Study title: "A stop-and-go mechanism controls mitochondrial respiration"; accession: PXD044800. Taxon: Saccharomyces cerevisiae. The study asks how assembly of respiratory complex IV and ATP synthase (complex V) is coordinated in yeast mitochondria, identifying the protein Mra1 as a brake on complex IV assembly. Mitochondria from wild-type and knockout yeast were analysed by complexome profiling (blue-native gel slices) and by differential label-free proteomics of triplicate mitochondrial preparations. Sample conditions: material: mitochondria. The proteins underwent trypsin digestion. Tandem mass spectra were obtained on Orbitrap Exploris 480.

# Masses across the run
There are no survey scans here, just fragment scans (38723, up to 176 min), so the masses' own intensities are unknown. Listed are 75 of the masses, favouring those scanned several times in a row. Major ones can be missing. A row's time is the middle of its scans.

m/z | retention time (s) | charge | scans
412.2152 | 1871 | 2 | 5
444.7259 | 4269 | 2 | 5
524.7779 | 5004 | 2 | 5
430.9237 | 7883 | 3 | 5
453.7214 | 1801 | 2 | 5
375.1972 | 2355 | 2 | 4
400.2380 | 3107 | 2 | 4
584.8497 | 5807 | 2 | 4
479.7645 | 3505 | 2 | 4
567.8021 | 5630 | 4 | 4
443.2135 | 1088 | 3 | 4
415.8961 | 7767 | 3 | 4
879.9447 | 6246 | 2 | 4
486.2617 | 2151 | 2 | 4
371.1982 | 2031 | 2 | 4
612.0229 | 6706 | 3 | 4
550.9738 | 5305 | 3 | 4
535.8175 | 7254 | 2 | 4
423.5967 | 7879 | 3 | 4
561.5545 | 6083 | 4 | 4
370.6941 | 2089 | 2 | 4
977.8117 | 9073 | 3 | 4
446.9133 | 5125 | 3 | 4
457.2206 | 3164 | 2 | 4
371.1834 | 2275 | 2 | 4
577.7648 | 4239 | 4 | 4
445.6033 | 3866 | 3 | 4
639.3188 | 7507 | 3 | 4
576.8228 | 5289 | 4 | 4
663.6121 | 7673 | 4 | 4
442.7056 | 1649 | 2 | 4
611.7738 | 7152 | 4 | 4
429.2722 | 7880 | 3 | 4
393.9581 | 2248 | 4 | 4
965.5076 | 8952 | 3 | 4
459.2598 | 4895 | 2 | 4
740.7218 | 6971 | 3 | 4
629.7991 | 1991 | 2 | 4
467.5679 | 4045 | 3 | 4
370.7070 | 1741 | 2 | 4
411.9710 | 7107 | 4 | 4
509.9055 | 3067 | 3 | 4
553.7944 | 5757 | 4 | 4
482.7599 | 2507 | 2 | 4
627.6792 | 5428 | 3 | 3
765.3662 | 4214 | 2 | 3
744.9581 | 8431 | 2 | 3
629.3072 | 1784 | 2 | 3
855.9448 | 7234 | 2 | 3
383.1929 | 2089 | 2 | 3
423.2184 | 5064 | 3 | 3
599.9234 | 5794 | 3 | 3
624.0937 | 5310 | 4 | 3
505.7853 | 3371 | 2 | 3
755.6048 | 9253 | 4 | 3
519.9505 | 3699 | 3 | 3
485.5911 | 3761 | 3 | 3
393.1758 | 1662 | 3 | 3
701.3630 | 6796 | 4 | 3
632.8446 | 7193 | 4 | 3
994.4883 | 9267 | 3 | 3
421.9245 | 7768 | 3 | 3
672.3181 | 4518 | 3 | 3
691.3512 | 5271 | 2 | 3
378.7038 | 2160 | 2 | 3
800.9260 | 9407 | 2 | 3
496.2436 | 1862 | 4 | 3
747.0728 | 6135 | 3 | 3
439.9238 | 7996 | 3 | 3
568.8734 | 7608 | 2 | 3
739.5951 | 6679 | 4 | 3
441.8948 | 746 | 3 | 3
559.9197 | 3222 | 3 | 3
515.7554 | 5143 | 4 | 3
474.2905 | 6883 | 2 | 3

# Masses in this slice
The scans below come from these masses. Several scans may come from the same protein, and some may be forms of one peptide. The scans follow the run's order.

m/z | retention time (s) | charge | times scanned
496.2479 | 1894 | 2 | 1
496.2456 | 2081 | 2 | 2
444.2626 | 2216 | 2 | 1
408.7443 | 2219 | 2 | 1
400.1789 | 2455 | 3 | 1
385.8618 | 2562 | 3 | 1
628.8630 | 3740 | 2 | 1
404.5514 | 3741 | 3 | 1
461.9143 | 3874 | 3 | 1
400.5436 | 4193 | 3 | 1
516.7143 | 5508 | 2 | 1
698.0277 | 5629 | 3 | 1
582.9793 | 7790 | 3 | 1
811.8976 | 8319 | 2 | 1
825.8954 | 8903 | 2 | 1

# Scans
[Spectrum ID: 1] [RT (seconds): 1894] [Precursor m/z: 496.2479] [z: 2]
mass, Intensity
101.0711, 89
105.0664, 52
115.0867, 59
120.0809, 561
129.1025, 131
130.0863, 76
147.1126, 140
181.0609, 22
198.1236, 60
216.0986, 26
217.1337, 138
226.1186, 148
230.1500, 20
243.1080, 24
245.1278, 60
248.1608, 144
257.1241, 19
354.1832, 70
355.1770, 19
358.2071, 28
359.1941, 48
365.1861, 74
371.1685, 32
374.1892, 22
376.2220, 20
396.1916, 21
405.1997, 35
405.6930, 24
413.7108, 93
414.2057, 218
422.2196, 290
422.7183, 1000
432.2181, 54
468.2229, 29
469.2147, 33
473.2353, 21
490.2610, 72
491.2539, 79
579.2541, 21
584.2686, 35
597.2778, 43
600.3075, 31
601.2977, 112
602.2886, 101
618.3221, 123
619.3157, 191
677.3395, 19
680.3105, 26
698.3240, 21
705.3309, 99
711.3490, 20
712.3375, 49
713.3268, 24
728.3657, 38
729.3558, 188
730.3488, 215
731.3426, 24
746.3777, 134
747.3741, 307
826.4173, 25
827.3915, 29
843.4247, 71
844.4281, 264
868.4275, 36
Peptide call: FPQQN[Deamidated]QTK
ID confidence: leaning
Other possibilities: FPQQ[Deamidated]NQTK (doubtful)
The site of the modification is ambiguous.
Source protein: Cytochrome c oxidase subunit 12, mitochondrial (COX12, Q01519)
Annotated peaks for the leading candidate: 147.1126 (y1), 248.1608 (y2), 376.2220 (y3), 491.2539 (y4), 619.3157 (y5), 747.3741 (y6), 374.1892 (y6++), 844.4281 (y7), 422.7183 (y7++), 245.1278 (b2), 129.1025 (y1-H2O), 130.0863 (y1-NH3), 230.1500 (y2-H2O), 358.2071 (y3-H2O), 359.1941 (y3-NH3), 473.2353 (y4-H2O), 601.2977 (y5-H2O), 602.2886 (y5-NH3), 729.3558 (y6-H2O), 730.3488 (y6-NH3), 365.1861 (y6-H2O++), 826.4173 (y7-H2O), 827.3915 (y7-NH3), 413.7108 (y7-H2O++), 414.2057 (y7-NH3++), 355.1770 (b3-H2O), 217.1337 (a2), 354.1832 (internal-PQQ), 698.3240 (internal-PQQN[Deamidated]QT), 101.0711 (imm(Q)), 120.0809 (imm(F))

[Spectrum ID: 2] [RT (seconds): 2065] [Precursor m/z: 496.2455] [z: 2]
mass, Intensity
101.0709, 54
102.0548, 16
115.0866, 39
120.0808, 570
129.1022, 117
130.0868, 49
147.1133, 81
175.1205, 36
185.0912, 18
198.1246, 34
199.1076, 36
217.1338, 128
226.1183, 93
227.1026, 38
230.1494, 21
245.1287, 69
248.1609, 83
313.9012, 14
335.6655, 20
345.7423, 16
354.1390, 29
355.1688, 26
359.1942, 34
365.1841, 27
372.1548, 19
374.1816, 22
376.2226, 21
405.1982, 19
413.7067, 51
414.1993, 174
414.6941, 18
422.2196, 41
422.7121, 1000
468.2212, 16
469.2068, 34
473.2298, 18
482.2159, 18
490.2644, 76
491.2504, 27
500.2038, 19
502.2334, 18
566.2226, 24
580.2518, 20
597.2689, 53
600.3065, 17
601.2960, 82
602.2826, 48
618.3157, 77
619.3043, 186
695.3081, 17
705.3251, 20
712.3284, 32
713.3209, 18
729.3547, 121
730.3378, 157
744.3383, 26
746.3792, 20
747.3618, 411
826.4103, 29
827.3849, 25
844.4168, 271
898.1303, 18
Peptide call: FPQQ[Deamidated]NQTK
ID confidence: leaning
Other possibilities: FPQ[Deamidated]QNQTK (doubtful); FPQQN[Deamidated]QTK (doubtful)
The site of the modification is ambiguous.
Source protein: Cytochrome c oxidase subunit 12, mitochondrial (COX12, Q01519)
Annotated peaks for the leading candidate: 147.1133 (y1), 248.1609 (y2), 376.2226 (y3), 490.2644 (y4), 619.3043 (y5), 747.3618 (y6), 374.1816 (y6++), 844.4168 (y7), 422.7121 (y7++), 245.1287 (b2), 502.2334 (b4), 744.3383 (b6), 129.1022 (y1-H2O), 130.0868 (y1-NH3), 230.1494 (y2-H2O), 359.1942 (y3-NH3), 473.2298 (y4-NH3), 601.2960 (y5-H2O), 602.2826 (y5-NH3), 729.3547 (y6-H2O), 730.3378 (y6-NH3), 365.1841 (y6-H2O++), 826.4103 (y7-H2O), 827.3849 (y7-NH3), 413.7067 (y7-H2O++), 414.1993 (y7-NH3++), 217.1338 (a2), 198.1246 (internal-PQ-CO), 226.1183 (internal-PQ), 372.1548 (internal-QQ[Deamidated]N), 469.2068 (internal-PQQ[Deamidated]N), 101.0709 (imm(Q)), 120.0808 (imm(F))

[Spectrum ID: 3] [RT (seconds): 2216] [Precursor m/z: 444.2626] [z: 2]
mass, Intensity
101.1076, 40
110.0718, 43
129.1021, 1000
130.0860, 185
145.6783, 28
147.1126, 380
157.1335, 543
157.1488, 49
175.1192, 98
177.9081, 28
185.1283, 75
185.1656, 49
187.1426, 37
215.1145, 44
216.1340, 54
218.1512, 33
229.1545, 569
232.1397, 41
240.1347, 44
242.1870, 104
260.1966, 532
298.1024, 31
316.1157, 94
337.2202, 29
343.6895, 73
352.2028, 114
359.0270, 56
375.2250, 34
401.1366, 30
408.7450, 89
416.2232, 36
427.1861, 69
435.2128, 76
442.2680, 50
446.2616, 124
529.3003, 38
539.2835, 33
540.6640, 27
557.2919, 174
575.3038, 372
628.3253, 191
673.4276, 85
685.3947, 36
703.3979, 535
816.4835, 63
Peptide call: ALKEADLK
ID confidence: confident
Other possibilities: none
Source protein: Alcohol dehydrogenase 3, mitochondrial (ADH3, P07246)
Annotated peaks: 147.1126 (y1), 260.1966 (y2), 375.2250 (y3), 446.2616 (y4), 575.3038 (y5), 703.3979 (y6), 352.2028 (y6++), 816.4835 (y7), 408.7450 (y7++), 185.1283 (b2), 442.2680 (b4), 628.3253 (b6), 129.1021 (y1-H2O), 130.0860 (y1-NH3), 242.1870 (y2-H2O), 557.2919 (y5-H2O), 685.3947 (y6-H2O), 343.6895 (y6-NH3++), 157.1335 (a2), 298.1024 (internal-EAD-H2O), 316.1157 (internal-EAD), 101.1076 (imm(K))

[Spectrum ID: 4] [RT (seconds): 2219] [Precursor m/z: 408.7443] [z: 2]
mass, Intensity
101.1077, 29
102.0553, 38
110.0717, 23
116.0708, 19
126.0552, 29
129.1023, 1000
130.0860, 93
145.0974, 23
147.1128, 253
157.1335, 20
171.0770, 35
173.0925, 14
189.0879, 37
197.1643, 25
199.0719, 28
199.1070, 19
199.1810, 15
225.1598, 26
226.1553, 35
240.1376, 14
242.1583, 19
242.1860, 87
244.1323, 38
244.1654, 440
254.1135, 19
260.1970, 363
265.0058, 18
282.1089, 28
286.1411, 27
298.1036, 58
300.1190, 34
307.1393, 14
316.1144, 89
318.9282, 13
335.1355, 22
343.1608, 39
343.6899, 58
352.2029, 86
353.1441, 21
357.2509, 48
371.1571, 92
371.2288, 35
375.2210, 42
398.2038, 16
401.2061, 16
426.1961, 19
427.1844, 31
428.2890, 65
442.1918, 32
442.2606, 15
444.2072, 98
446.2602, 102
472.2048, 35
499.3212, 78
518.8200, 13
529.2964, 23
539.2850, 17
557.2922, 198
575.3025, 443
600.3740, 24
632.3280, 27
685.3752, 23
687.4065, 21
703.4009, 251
Compared with scan 3, the neutral mass is about 71.04 Da lighter. Shared peaks include scan 3's y1, y2, y3, y4, y5, y6 and y6++. Moved by the same mass: scan 3's b4 to 371.2288 (b3 here), b6 to 557.2922 (b5 here).
Peptide call: LKEADLK
ID confidence: confident
Other possibilities: none
Source protein: Alcohol dehydrogenase 3, mitochondrial (ADH3, P07246)
Annotated peaks: 147.1128 (y1), 260.1970 (y2), 375.2210 (y3), 446.2602 (y4), 575.3025 (y5), 703.4009 (y6), 352.2029 (y6++), 242.1860 (b2), 371.2288 (b3), 442.2606 (b4), 557.2922 (b5), 129.1023 (y1-H2O), 130.0860 (y1-NH3), 343.6899 (y6-NH3++), 225.1598 (b2-NH3), 539.2850 (b5-H2O), 529.2964 (a5), 298.1036 (internal-EAD-H2O), 316.1144 (internal-EAD), 444.2072 (internal-KEAD), 101.1077 (imm(K)), 102.0553 (imm(E))

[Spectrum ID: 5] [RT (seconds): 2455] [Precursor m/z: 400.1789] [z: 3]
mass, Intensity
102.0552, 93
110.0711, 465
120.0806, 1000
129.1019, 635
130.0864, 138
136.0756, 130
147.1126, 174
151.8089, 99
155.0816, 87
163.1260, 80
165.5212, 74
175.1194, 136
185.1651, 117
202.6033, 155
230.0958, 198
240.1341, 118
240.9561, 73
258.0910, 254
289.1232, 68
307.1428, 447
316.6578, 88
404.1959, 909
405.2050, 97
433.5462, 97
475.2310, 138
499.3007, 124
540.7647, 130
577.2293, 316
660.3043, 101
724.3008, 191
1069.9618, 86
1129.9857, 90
Peptide call: M[Oxidation]KGEDFAPC[Carbamidomethyl]K
ID confidence: confident
Other possibilities: none
Source protein: Cytochrome c oxidase subunit 12, mitochondrial (COX12, Q01519)
Annotated peaks: 147.1126 (y1), 307.1428 (y2), 404.1959 (y3), 202.6033 (y3++), 475.2310 (y4), 577.2293 (b5), 289.1232 (b5++), 724.3008 (b6), 129.1019 (y1-H2O), 130.0864 (y1-NH3), 230.0958 (internal-PC[Carbamidomethyl]-CO), 258.0910 (internal-PC[Carbamidomethyl]), 102.0552 (imm(E)), 120.0806 (imm(F))

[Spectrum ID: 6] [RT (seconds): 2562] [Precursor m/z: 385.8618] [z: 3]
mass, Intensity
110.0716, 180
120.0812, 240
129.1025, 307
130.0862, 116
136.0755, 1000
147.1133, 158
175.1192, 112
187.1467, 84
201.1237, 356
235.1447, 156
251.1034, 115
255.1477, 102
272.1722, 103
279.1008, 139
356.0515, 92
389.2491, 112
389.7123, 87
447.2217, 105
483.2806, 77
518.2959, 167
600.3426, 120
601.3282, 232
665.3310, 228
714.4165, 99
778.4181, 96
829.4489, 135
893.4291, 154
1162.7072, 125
Peptide call: VYDLM[Oxidation]EK[Carbamidomethyl]GK
ID confidence: leaning
Other possibilities: none
Source protein: Alcohol dehydrogenase 3, mitochondrial (ADH3, P07246), if the peptide is right
Annotated peaks: 147.1133 (y1), 389.2491 (y3), 518.2959 (y4), 665.3310 (y5), 778.4181 (y6), 389.7123 (y6++), 893.4291 (y7), 447.2217 (y7++), 129.1025 (y1-H2O), 130.0862 (y1-NH3), 601.3282 (y5-CH4SO), 714.4165 (y6-CH4SO), 829.4489 (y7-CH4SO), 235.1447 (a2), 251.1034 (internal-YD-CO), 279.1008 (internal-YD), 136.0755 (imm(Y))

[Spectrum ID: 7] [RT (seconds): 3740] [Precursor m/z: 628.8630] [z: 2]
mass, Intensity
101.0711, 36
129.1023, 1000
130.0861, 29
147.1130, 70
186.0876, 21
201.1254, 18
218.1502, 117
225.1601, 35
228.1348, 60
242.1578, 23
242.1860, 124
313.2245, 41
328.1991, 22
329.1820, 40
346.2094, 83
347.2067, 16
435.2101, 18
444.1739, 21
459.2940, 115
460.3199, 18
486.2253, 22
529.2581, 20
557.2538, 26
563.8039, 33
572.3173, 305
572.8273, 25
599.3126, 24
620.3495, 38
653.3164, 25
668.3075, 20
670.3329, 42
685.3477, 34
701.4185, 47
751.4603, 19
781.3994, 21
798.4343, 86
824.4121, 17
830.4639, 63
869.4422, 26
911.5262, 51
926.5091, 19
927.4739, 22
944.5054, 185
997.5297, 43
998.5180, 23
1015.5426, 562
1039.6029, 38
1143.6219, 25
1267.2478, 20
Peptide call: LKANEELLQAK
ID confidence: confident
Other possibilities: none
Source protein: MICOS complex subunit MIC60 (MIC60, P36112)
Annotated peaks: 147.1130 (y1), 218.1502 (y2), 346.2094 (y3), 459.2940 (y4), 701.4185 (y6), 830.4639 (y7), 944.5054 (y8), 1015.5426 (y9), 572.3173 (y10++), 242.1860 (b2), 313.2245 (b3), 685.3477 (b6), 798.4343 (b7), 911.5262 (b8), 129.1023 (y1-H2O), 130.0861 (y1-NH3), 201.1254 (y2-NH3), 328.1991 (y3-H2O), 329.1820 (y3-NH3), 927.4739 (y8-NH3), 997.5297 (y9-H2O), 998.5180 (y9-NH3), 563.8039 (y10-NH3++), 225.1601 (b2-NH3), 781.3994 (b7-NH3), 620.3495 (precursor-NH3++), 186.0876 (internal-AN), 444.1739 (internal-ANEE), 101.0711 (imm(Q))

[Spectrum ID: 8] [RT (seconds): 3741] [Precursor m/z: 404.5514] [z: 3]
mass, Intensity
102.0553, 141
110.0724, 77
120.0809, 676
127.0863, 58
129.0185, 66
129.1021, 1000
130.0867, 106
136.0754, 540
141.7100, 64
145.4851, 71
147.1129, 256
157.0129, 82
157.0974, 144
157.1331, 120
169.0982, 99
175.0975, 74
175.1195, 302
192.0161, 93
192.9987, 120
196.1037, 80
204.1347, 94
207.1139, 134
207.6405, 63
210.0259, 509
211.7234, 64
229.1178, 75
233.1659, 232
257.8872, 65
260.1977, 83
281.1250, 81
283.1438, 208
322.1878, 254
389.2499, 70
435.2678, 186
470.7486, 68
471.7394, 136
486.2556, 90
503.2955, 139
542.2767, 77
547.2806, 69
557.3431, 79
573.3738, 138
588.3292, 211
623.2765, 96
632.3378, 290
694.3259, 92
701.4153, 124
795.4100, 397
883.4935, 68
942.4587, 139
Peptide call: GVIFYENK[Carbamidomethyl]GK
ID confidence: fairly confident
Other possibilities: none
Source protein: Alcohol dehydrogenase 3, mitochondrial (ADH3, P07246)
Annotated peaks: 147.1129 (y1), 204.1347 (y2), 389.2499 (y3), 503.2955 (y4), 632.3378 (y5), 795.4100 (y6), 471.7394 (y7++), 157.0974 (b2), 130.0867 (y1-NH3), 129.1021 (a2), 102.0553 (imm(E)), 120.0809 (imm(F)), 136.0754 (imm(Y))

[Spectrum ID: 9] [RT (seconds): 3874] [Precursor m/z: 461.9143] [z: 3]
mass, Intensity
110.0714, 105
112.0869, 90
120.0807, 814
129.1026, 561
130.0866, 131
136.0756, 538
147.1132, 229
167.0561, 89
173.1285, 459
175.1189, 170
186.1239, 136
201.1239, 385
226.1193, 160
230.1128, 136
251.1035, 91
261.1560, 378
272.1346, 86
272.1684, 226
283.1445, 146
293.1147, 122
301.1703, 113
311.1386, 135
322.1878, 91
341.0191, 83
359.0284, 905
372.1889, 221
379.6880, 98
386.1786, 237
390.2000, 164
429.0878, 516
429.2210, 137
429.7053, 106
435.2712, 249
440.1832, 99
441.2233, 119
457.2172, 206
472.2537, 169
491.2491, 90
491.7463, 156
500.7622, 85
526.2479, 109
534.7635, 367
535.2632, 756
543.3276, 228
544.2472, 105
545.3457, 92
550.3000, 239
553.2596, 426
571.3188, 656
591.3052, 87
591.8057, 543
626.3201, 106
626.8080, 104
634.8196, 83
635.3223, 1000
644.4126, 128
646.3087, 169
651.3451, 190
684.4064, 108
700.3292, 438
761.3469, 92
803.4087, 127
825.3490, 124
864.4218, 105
Peptide call: TQK[Carbamidomethyl]GVIFYENK
ID confidence: leaning
Other possibilities: none
Source protein: Alcohol dehydrogenase 3, mitochondrial (ADH3, P07246), if the peptide is right
Annotated peaks: 147.1132 (y1), 261.1560 (y2), 390.2000 (y3), 553.2596 (y4), 700.3292 (y5), 230.1128 (b2), 472.2537 (b4), 571.3188 (b5), 684.4064 (b6), 129.1026 (y1-H2O), 130.0866 (y1-NH3), 372.1889 (y3-H2O), 543.3276 (a5), 440.1832 (internal-FYE), 120.0807 (imm(F)), 136.0756 (imm(Y))

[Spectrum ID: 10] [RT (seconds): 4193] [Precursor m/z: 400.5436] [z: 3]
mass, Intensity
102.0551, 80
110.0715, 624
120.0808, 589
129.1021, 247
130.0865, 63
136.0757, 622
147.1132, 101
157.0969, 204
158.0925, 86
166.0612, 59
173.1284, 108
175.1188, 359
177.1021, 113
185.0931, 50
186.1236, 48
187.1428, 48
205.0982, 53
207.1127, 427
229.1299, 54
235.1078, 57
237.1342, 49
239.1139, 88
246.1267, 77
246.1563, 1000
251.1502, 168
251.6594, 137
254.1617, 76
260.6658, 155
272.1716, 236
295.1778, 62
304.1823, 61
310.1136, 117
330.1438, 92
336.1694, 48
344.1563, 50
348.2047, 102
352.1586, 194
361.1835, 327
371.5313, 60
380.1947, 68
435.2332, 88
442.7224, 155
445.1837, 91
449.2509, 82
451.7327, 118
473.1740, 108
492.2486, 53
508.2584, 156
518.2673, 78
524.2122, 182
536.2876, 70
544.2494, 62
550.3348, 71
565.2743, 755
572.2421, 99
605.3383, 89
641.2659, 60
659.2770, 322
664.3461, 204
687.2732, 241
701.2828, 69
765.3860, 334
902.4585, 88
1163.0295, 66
Peptide call: SPLHTVGFDAR
ID confidence: confident
Other possibilities: none
Source protein: Cytochrome c oxidase subunit 12, mitochondrial (COX12, Q01519)
Annotated peaks: 175.1188 (y1), 246.1563 (y2), 361.1835 (y3), 508.2584 (y4), 565.2743 (y5), 664.3461 (y6), 765.3860 (y7), 902.4585 (y8), 451.7327 (y8++), 185.0931 (b2), 435.2332 (b4), 536.2876 (b5), 158.0925 (y1-NH3), 229.1299 (y2-NH3), 344.1563 (y3-NH3), 442.7224 (y8-H2O++), 518.2673 (b5-H2O), 157.0969 (a2), 177.1021 (internal-GF-CO), 205.0982 (internal-GF), 239.1139 (internal-HT), 251.1502 (internal-LH), 348.2047 (internal-PLH), 449.2509 (internal-PLHT), 110.0715 (imm(H)), 120.0808 (imm(F))

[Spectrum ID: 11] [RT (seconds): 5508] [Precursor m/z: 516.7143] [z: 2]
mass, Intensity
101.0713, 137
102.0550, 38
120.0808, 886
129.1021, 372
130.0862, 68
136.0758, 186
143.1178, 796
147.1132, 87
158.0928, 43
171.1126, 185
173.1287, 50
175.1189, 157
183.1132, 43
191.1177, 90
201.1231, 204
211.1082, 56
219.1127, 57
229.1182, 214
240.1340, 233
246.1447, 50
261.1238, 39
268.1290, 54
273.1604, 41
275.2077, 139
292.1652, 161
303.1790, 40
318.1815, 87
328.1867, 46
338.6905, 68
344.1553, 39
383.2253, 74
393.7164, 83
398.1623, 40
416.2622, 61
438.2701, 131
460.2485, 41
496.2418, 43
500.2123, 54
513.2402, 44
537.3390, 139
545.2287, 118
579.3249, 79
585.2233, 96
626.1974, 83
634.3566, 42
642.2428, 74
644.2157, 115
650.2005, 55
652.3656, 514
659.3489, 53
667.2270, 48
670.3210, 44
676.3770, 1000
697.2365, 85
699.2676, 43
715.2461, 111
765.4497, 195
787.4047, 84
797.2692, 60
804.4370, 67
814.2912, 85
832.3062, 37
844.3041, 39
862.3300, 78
Peptide call: GIFAGDINSD with an aluminium ion in place of three protons (+23.958 Da) (unlocalised)
ID confidence: tentative
Other possibilities: none
Source protein: Cytochrome c oxidase subunit 12, mitochondrial (COX12, Q01519), if the peptide is right
Annotated peaks: 644.2157 (y6), 715.2461 (y7), 171.1126 (b2), 318.1815 (b3), 585.2233 (b6), 626.1974 (y6-H2O), 697.2365 (y7-H2O), 844.3041 (y8-H2O), 143.1178 (a2), 120.0808 (imm(F))

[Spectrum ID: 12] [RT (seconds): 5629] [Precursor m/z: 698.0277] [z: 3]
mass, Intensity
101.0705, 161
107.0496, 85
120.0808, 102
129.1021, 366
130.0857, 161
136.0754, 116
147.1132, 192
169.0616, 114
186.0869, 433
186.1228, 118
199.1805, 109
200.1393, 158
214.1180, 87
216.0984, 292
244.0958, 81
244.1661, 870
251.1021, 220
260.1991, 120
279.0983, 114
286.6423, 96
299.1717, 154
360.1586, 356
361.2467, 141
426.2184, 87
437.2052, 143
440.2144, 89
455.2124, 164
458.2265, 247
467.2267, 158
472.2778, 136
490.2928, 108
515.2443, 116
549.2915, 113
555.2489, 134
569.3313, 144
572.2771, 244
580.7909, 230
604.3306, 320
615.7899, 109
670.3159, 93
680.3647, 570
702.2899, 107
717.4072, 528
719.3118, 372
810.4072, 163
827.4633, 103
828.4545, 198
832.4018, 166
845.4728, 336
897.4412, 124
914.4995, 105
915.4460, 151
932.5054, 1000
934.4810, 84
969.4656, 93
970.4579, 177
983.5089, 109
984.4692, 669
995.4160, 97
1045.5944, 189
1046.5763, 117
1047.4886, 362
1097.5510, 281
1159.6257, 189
Peptide call: KSNQNM[Oxidation]LTNLSQLNETLK
ID confidence: confident
Other possibilities: none
Source protein: MICOS complex subunit MIC60 (MIC60, P36112)
Annotated peaks: 147.1132 (y1), 260.1991 (y2), 361.2467 (y3), 490.2928 (y4), 604.3306 (y5), 717.4072 (y6), 845.4728 (y7), 932.5054 (y8), 1045.5944 (y9), 1159.6257 (y10), 572.2771 (b5), 286.6423 (b5++), 719.3118 (b6), 360.1586 (b6++), 832.4018 (b7), 467.2267 (b8++), 1047.4886 (b9), 580.7909 (b10++), 129.1021 (y1-H2O), 130.0857 (y1-NH3), 472.2778 (y4-H2O), 827.4633 (y7-H2O), 828.4545 (y7-NH3), 914.4995 (y8-H2O), 555.2489 (b5-NH3), 702.2899 (b6-NH3), 915.4460 (b8-H2O), 458.2265 (b8-H2O++), 515.2443 (b9-H2O++), 615.7899 (b11-NH3++), 216.0984 (internal-TN), 101.0705 (imm(Q))

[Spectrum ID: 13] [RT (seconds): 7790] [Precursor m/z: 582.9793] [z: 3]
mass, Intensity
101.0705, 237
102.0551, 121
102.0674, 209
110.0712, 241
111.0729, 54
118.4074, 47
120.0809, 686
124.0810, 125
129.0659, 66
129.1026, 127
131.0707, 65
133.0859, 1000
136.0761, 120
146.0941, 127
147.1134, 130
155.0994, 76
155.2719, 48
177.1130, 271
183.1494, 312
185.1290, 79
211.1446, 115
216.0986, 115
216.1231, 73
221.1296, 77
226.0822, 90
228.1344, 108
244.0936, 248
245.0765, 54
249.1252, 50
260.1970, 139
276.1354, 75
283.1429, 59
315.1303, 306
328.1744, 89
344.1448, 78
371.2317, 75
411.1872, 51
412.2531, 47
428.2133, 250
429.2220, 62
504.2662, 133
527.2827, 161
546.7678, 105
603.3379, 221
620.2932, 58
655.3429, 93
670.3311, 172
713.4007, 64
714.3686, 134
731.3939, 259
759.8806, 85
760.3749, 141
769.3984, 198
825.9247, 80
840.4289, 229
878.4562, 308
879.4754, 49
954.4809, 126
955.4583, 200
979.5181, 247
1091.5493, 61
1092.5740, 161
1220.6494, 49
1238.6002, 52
Peptide call: NEALVQLTFQVDEIK
ID confidence: confident
Other possibilities: none
Source protein: MICOS complex subunit MIC60 (MIC60, P36112)
Annotated peaks: 147.1134 (y1), 260.1970 (y2), 504.2662 (y4), 603.3379 (y5), 731.3939 (y6), 878.4562 (y7), 979.5181 (y8), 1220.6494 (y10), 244.0936 (b2), 315.1303 (b3), 428.2133 (b4), 527.2827 (b5), 655.3429 (b6), 129.1026 (y1-H2O), 371.2317 (y3-H2O), 714.3686 (y6-NH3), 226.0822 (b2-H2O), 411.1872 (b4-NH3), 216.0986 (a2), 344.1448 (internal-VDE), 412.2531 (internal-ALVQ), 101.0705 (imm(Q)), 102.0551 (imm(E)), 120.0809 (imm(F))

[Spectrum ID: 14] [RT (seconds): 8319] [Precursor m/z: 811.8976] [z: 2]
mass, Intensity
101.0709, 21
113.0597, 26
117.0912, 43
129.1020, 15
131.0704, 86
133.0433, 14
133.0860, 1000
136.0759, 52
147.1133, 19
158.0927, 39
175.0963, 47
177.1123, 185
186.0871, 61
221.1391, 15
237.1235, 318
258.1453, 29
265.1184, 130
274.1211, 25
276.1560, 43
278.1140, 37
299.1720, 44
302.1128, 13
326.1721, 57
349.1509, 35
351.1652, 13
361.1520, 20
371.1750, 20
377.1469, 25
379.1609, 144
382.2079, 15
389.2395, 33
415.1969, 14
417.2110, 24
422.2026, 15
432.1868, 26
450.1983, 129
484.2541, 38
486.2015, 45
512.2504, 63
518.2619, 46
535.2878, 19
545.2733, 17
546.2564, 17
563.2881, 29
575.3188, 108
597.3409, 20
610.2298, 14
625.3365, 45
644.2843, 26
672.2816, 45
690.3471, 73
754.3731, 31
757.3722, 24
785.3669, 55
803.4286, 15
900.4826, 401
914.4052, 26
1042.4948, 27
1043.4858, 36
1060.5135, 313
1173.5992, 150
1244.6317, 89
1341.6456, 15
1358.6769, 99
Peptide call: TYNALC[Carbamidomethyl]PLDWIEK
ID confidence: confident
Other possibilities: none
Source protein: Cytochrome c oxidase subunit 12, mitochondrial (COX12, Q01519)
Annotated peaks: 147.1133 (y1), 276.1560 (y2), 389.2395 (y3), 575.3188 (y4), 690.3471 (y5), 803.4286 (y6), 900.4826 (y7), 1060.5135 (y8), 1173.5992 (y9), 1244.6317 (y10), 1358.6769 (y11), 265.1184 (b2), 379.1609 (b3), 450.1983 (b4), 563.2881 (b5), 129.1020 (y1-H2O), 258.1453 (y2-H2O), 1042.4948 (y8-H2O), 1043.4858 (y8-NH3), 1341.6456 (y11-NH3), 361.1520 (b3-H2O), 432.1868 (b4-H2O), 545.2733 (b5-H2O), 546.2564 (b5-NH3), 237.1235 (a2), 351.1652 (a3), 422.2026 (a4), 535.2878 (a5), 158.0927 (internal-NA-CO), 186.0871 (internal-NA), 274.1211 (internal-LC[Carbamidomethyl]), 278.1140 (internal-YN), 299.1720 (internal-NAL), 302.1128 (internal-DW), 326.1721 (internal-PLD), 349.1509 (internal-YNA), 371.1750 (internal-LC[Carbamidomethyl]P), 415.1969 (internal-LDW), 486.2015 (internal-C[Carbamidomethyl]PLD), 512.2504 (internal-PLDW), 625.3365 (internal-PLDWI), 754.3731 (internal-PLDWIE), 133.0433 (imm(C(cam))), 136.0759 (imm(Y))

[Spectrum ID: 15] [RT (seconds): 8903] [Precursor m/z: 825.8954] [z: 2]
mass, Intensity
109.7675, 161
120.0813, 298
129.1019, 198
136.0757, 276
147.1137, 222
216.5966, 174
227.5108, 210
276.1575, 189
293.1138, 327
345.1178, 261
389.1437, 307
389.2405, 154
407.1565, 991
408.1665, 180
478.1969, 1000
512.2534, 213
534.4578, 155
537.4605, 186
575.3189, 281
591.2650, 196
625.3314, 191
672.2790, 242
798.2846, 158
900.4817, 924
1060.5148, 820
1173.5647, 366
Compared with scan 14, this peptide measures about 28.00 Da heavier. Recurring here: that scan's y1, y2, y3, y4, y7 and y8. Moved by the same mass: that scan's b2 to 293.1138, b3 to 407.1565, b4 to 478.1969.
Peptide call: [Formyl]-TYNALC[Carbamidomethyl]PLDWIEK
ID confidence: fairly confident
Other possibilities: none
Source protein: Cytochrome c oxidase subunit 12, mitochondrial (COX12, Q01519)
Annotated peaks: 147.1137 (y1), 276.1575 (y2), 389.2405 (y3), 575.3189 (y4), 900.4817 (y7), 1060.5148 (y8), 293.1138 (b2), 407.1565 (b3), 478.1969 (b4), 129.1019 (y1-H2O), 389.1437 (b3-H2O), 512.2534 (internal-PLDW), 625.3314 (internal-PLDWI), 136.0757 (imm(Y))

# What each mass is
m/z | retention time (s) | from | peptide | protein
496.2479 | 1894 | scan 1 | FPQQN[Deamidated]QTK (site uncertain) | COX12
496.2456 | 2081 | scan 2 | FPQQ[Deamidated]NQTK (site uncertain) | COX12
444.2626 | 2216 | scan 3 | ALKEADLK | ADH3
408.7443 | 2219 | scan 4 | LKEADLK | ADH3
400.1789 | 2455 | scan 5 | M[Oxidation]KGEDFAPC[Carbamidomethyl]K | COX12
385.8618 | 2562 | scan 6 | VYDLM[Oxidation]EK[Carbamidomethyl]GK (uncertain) | ADH3, if the peptide is right
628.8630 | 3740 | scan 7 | LKANEELLQAK | MIC60
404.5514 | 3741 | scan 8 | GVIFYENK[Carbamidomethyl]GK | ADH3
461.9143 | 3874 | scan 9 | TQK[Carbamidomethyl]GVIFYENK (uncertain) | ADH3, if the peptide is right
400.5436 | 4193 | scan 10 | SPLHTVGFDAR | COX12
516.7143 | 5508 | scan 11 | GIFAGDINSD + an aluminium ion in place of three protons (+23.958 Da) (site open) (only a guess) | COX12, if the peptide is right
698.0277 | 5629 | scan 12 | KSNQNM[Oxidation]LTNLSQLNETLK | MIC60
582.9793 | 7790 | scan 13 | NEALVQLTFQVDEIK | MIC60
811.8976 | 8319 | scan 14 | TYNALC[Carbamidomethyl]PLDWIEK | COX12
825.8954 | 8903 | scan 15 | [Formyl]-TYNALC[Carbamidomethyl]PLDWIEK | COX12

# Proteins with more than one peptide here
- Scans 1, 2, 5, 10, 14 and 15: 4 peptides of Cytochrome c oxidase subunit 12, mitochondrial (COX12, Q01519). These scans cover residues 7-25, 40-49 and 54-66 of its 83 residues. Scan 11 may belong here too.
- Scans 3, 4 and 8: 3 peptides of Alcohol dehydrogenase 3, mitochondrial (ADH3, P07246). These scans cover residues 36-45 and 189-196 of its 375 residues. Scans 6 and 9 may belong here too.
- Scans 7, 12 and 13: 3 peptides of MICOS complex subunit MIC60 (MIC60, P36112). These scans cover residues 177-194, 254-264 and 323-337 of its 540 residues.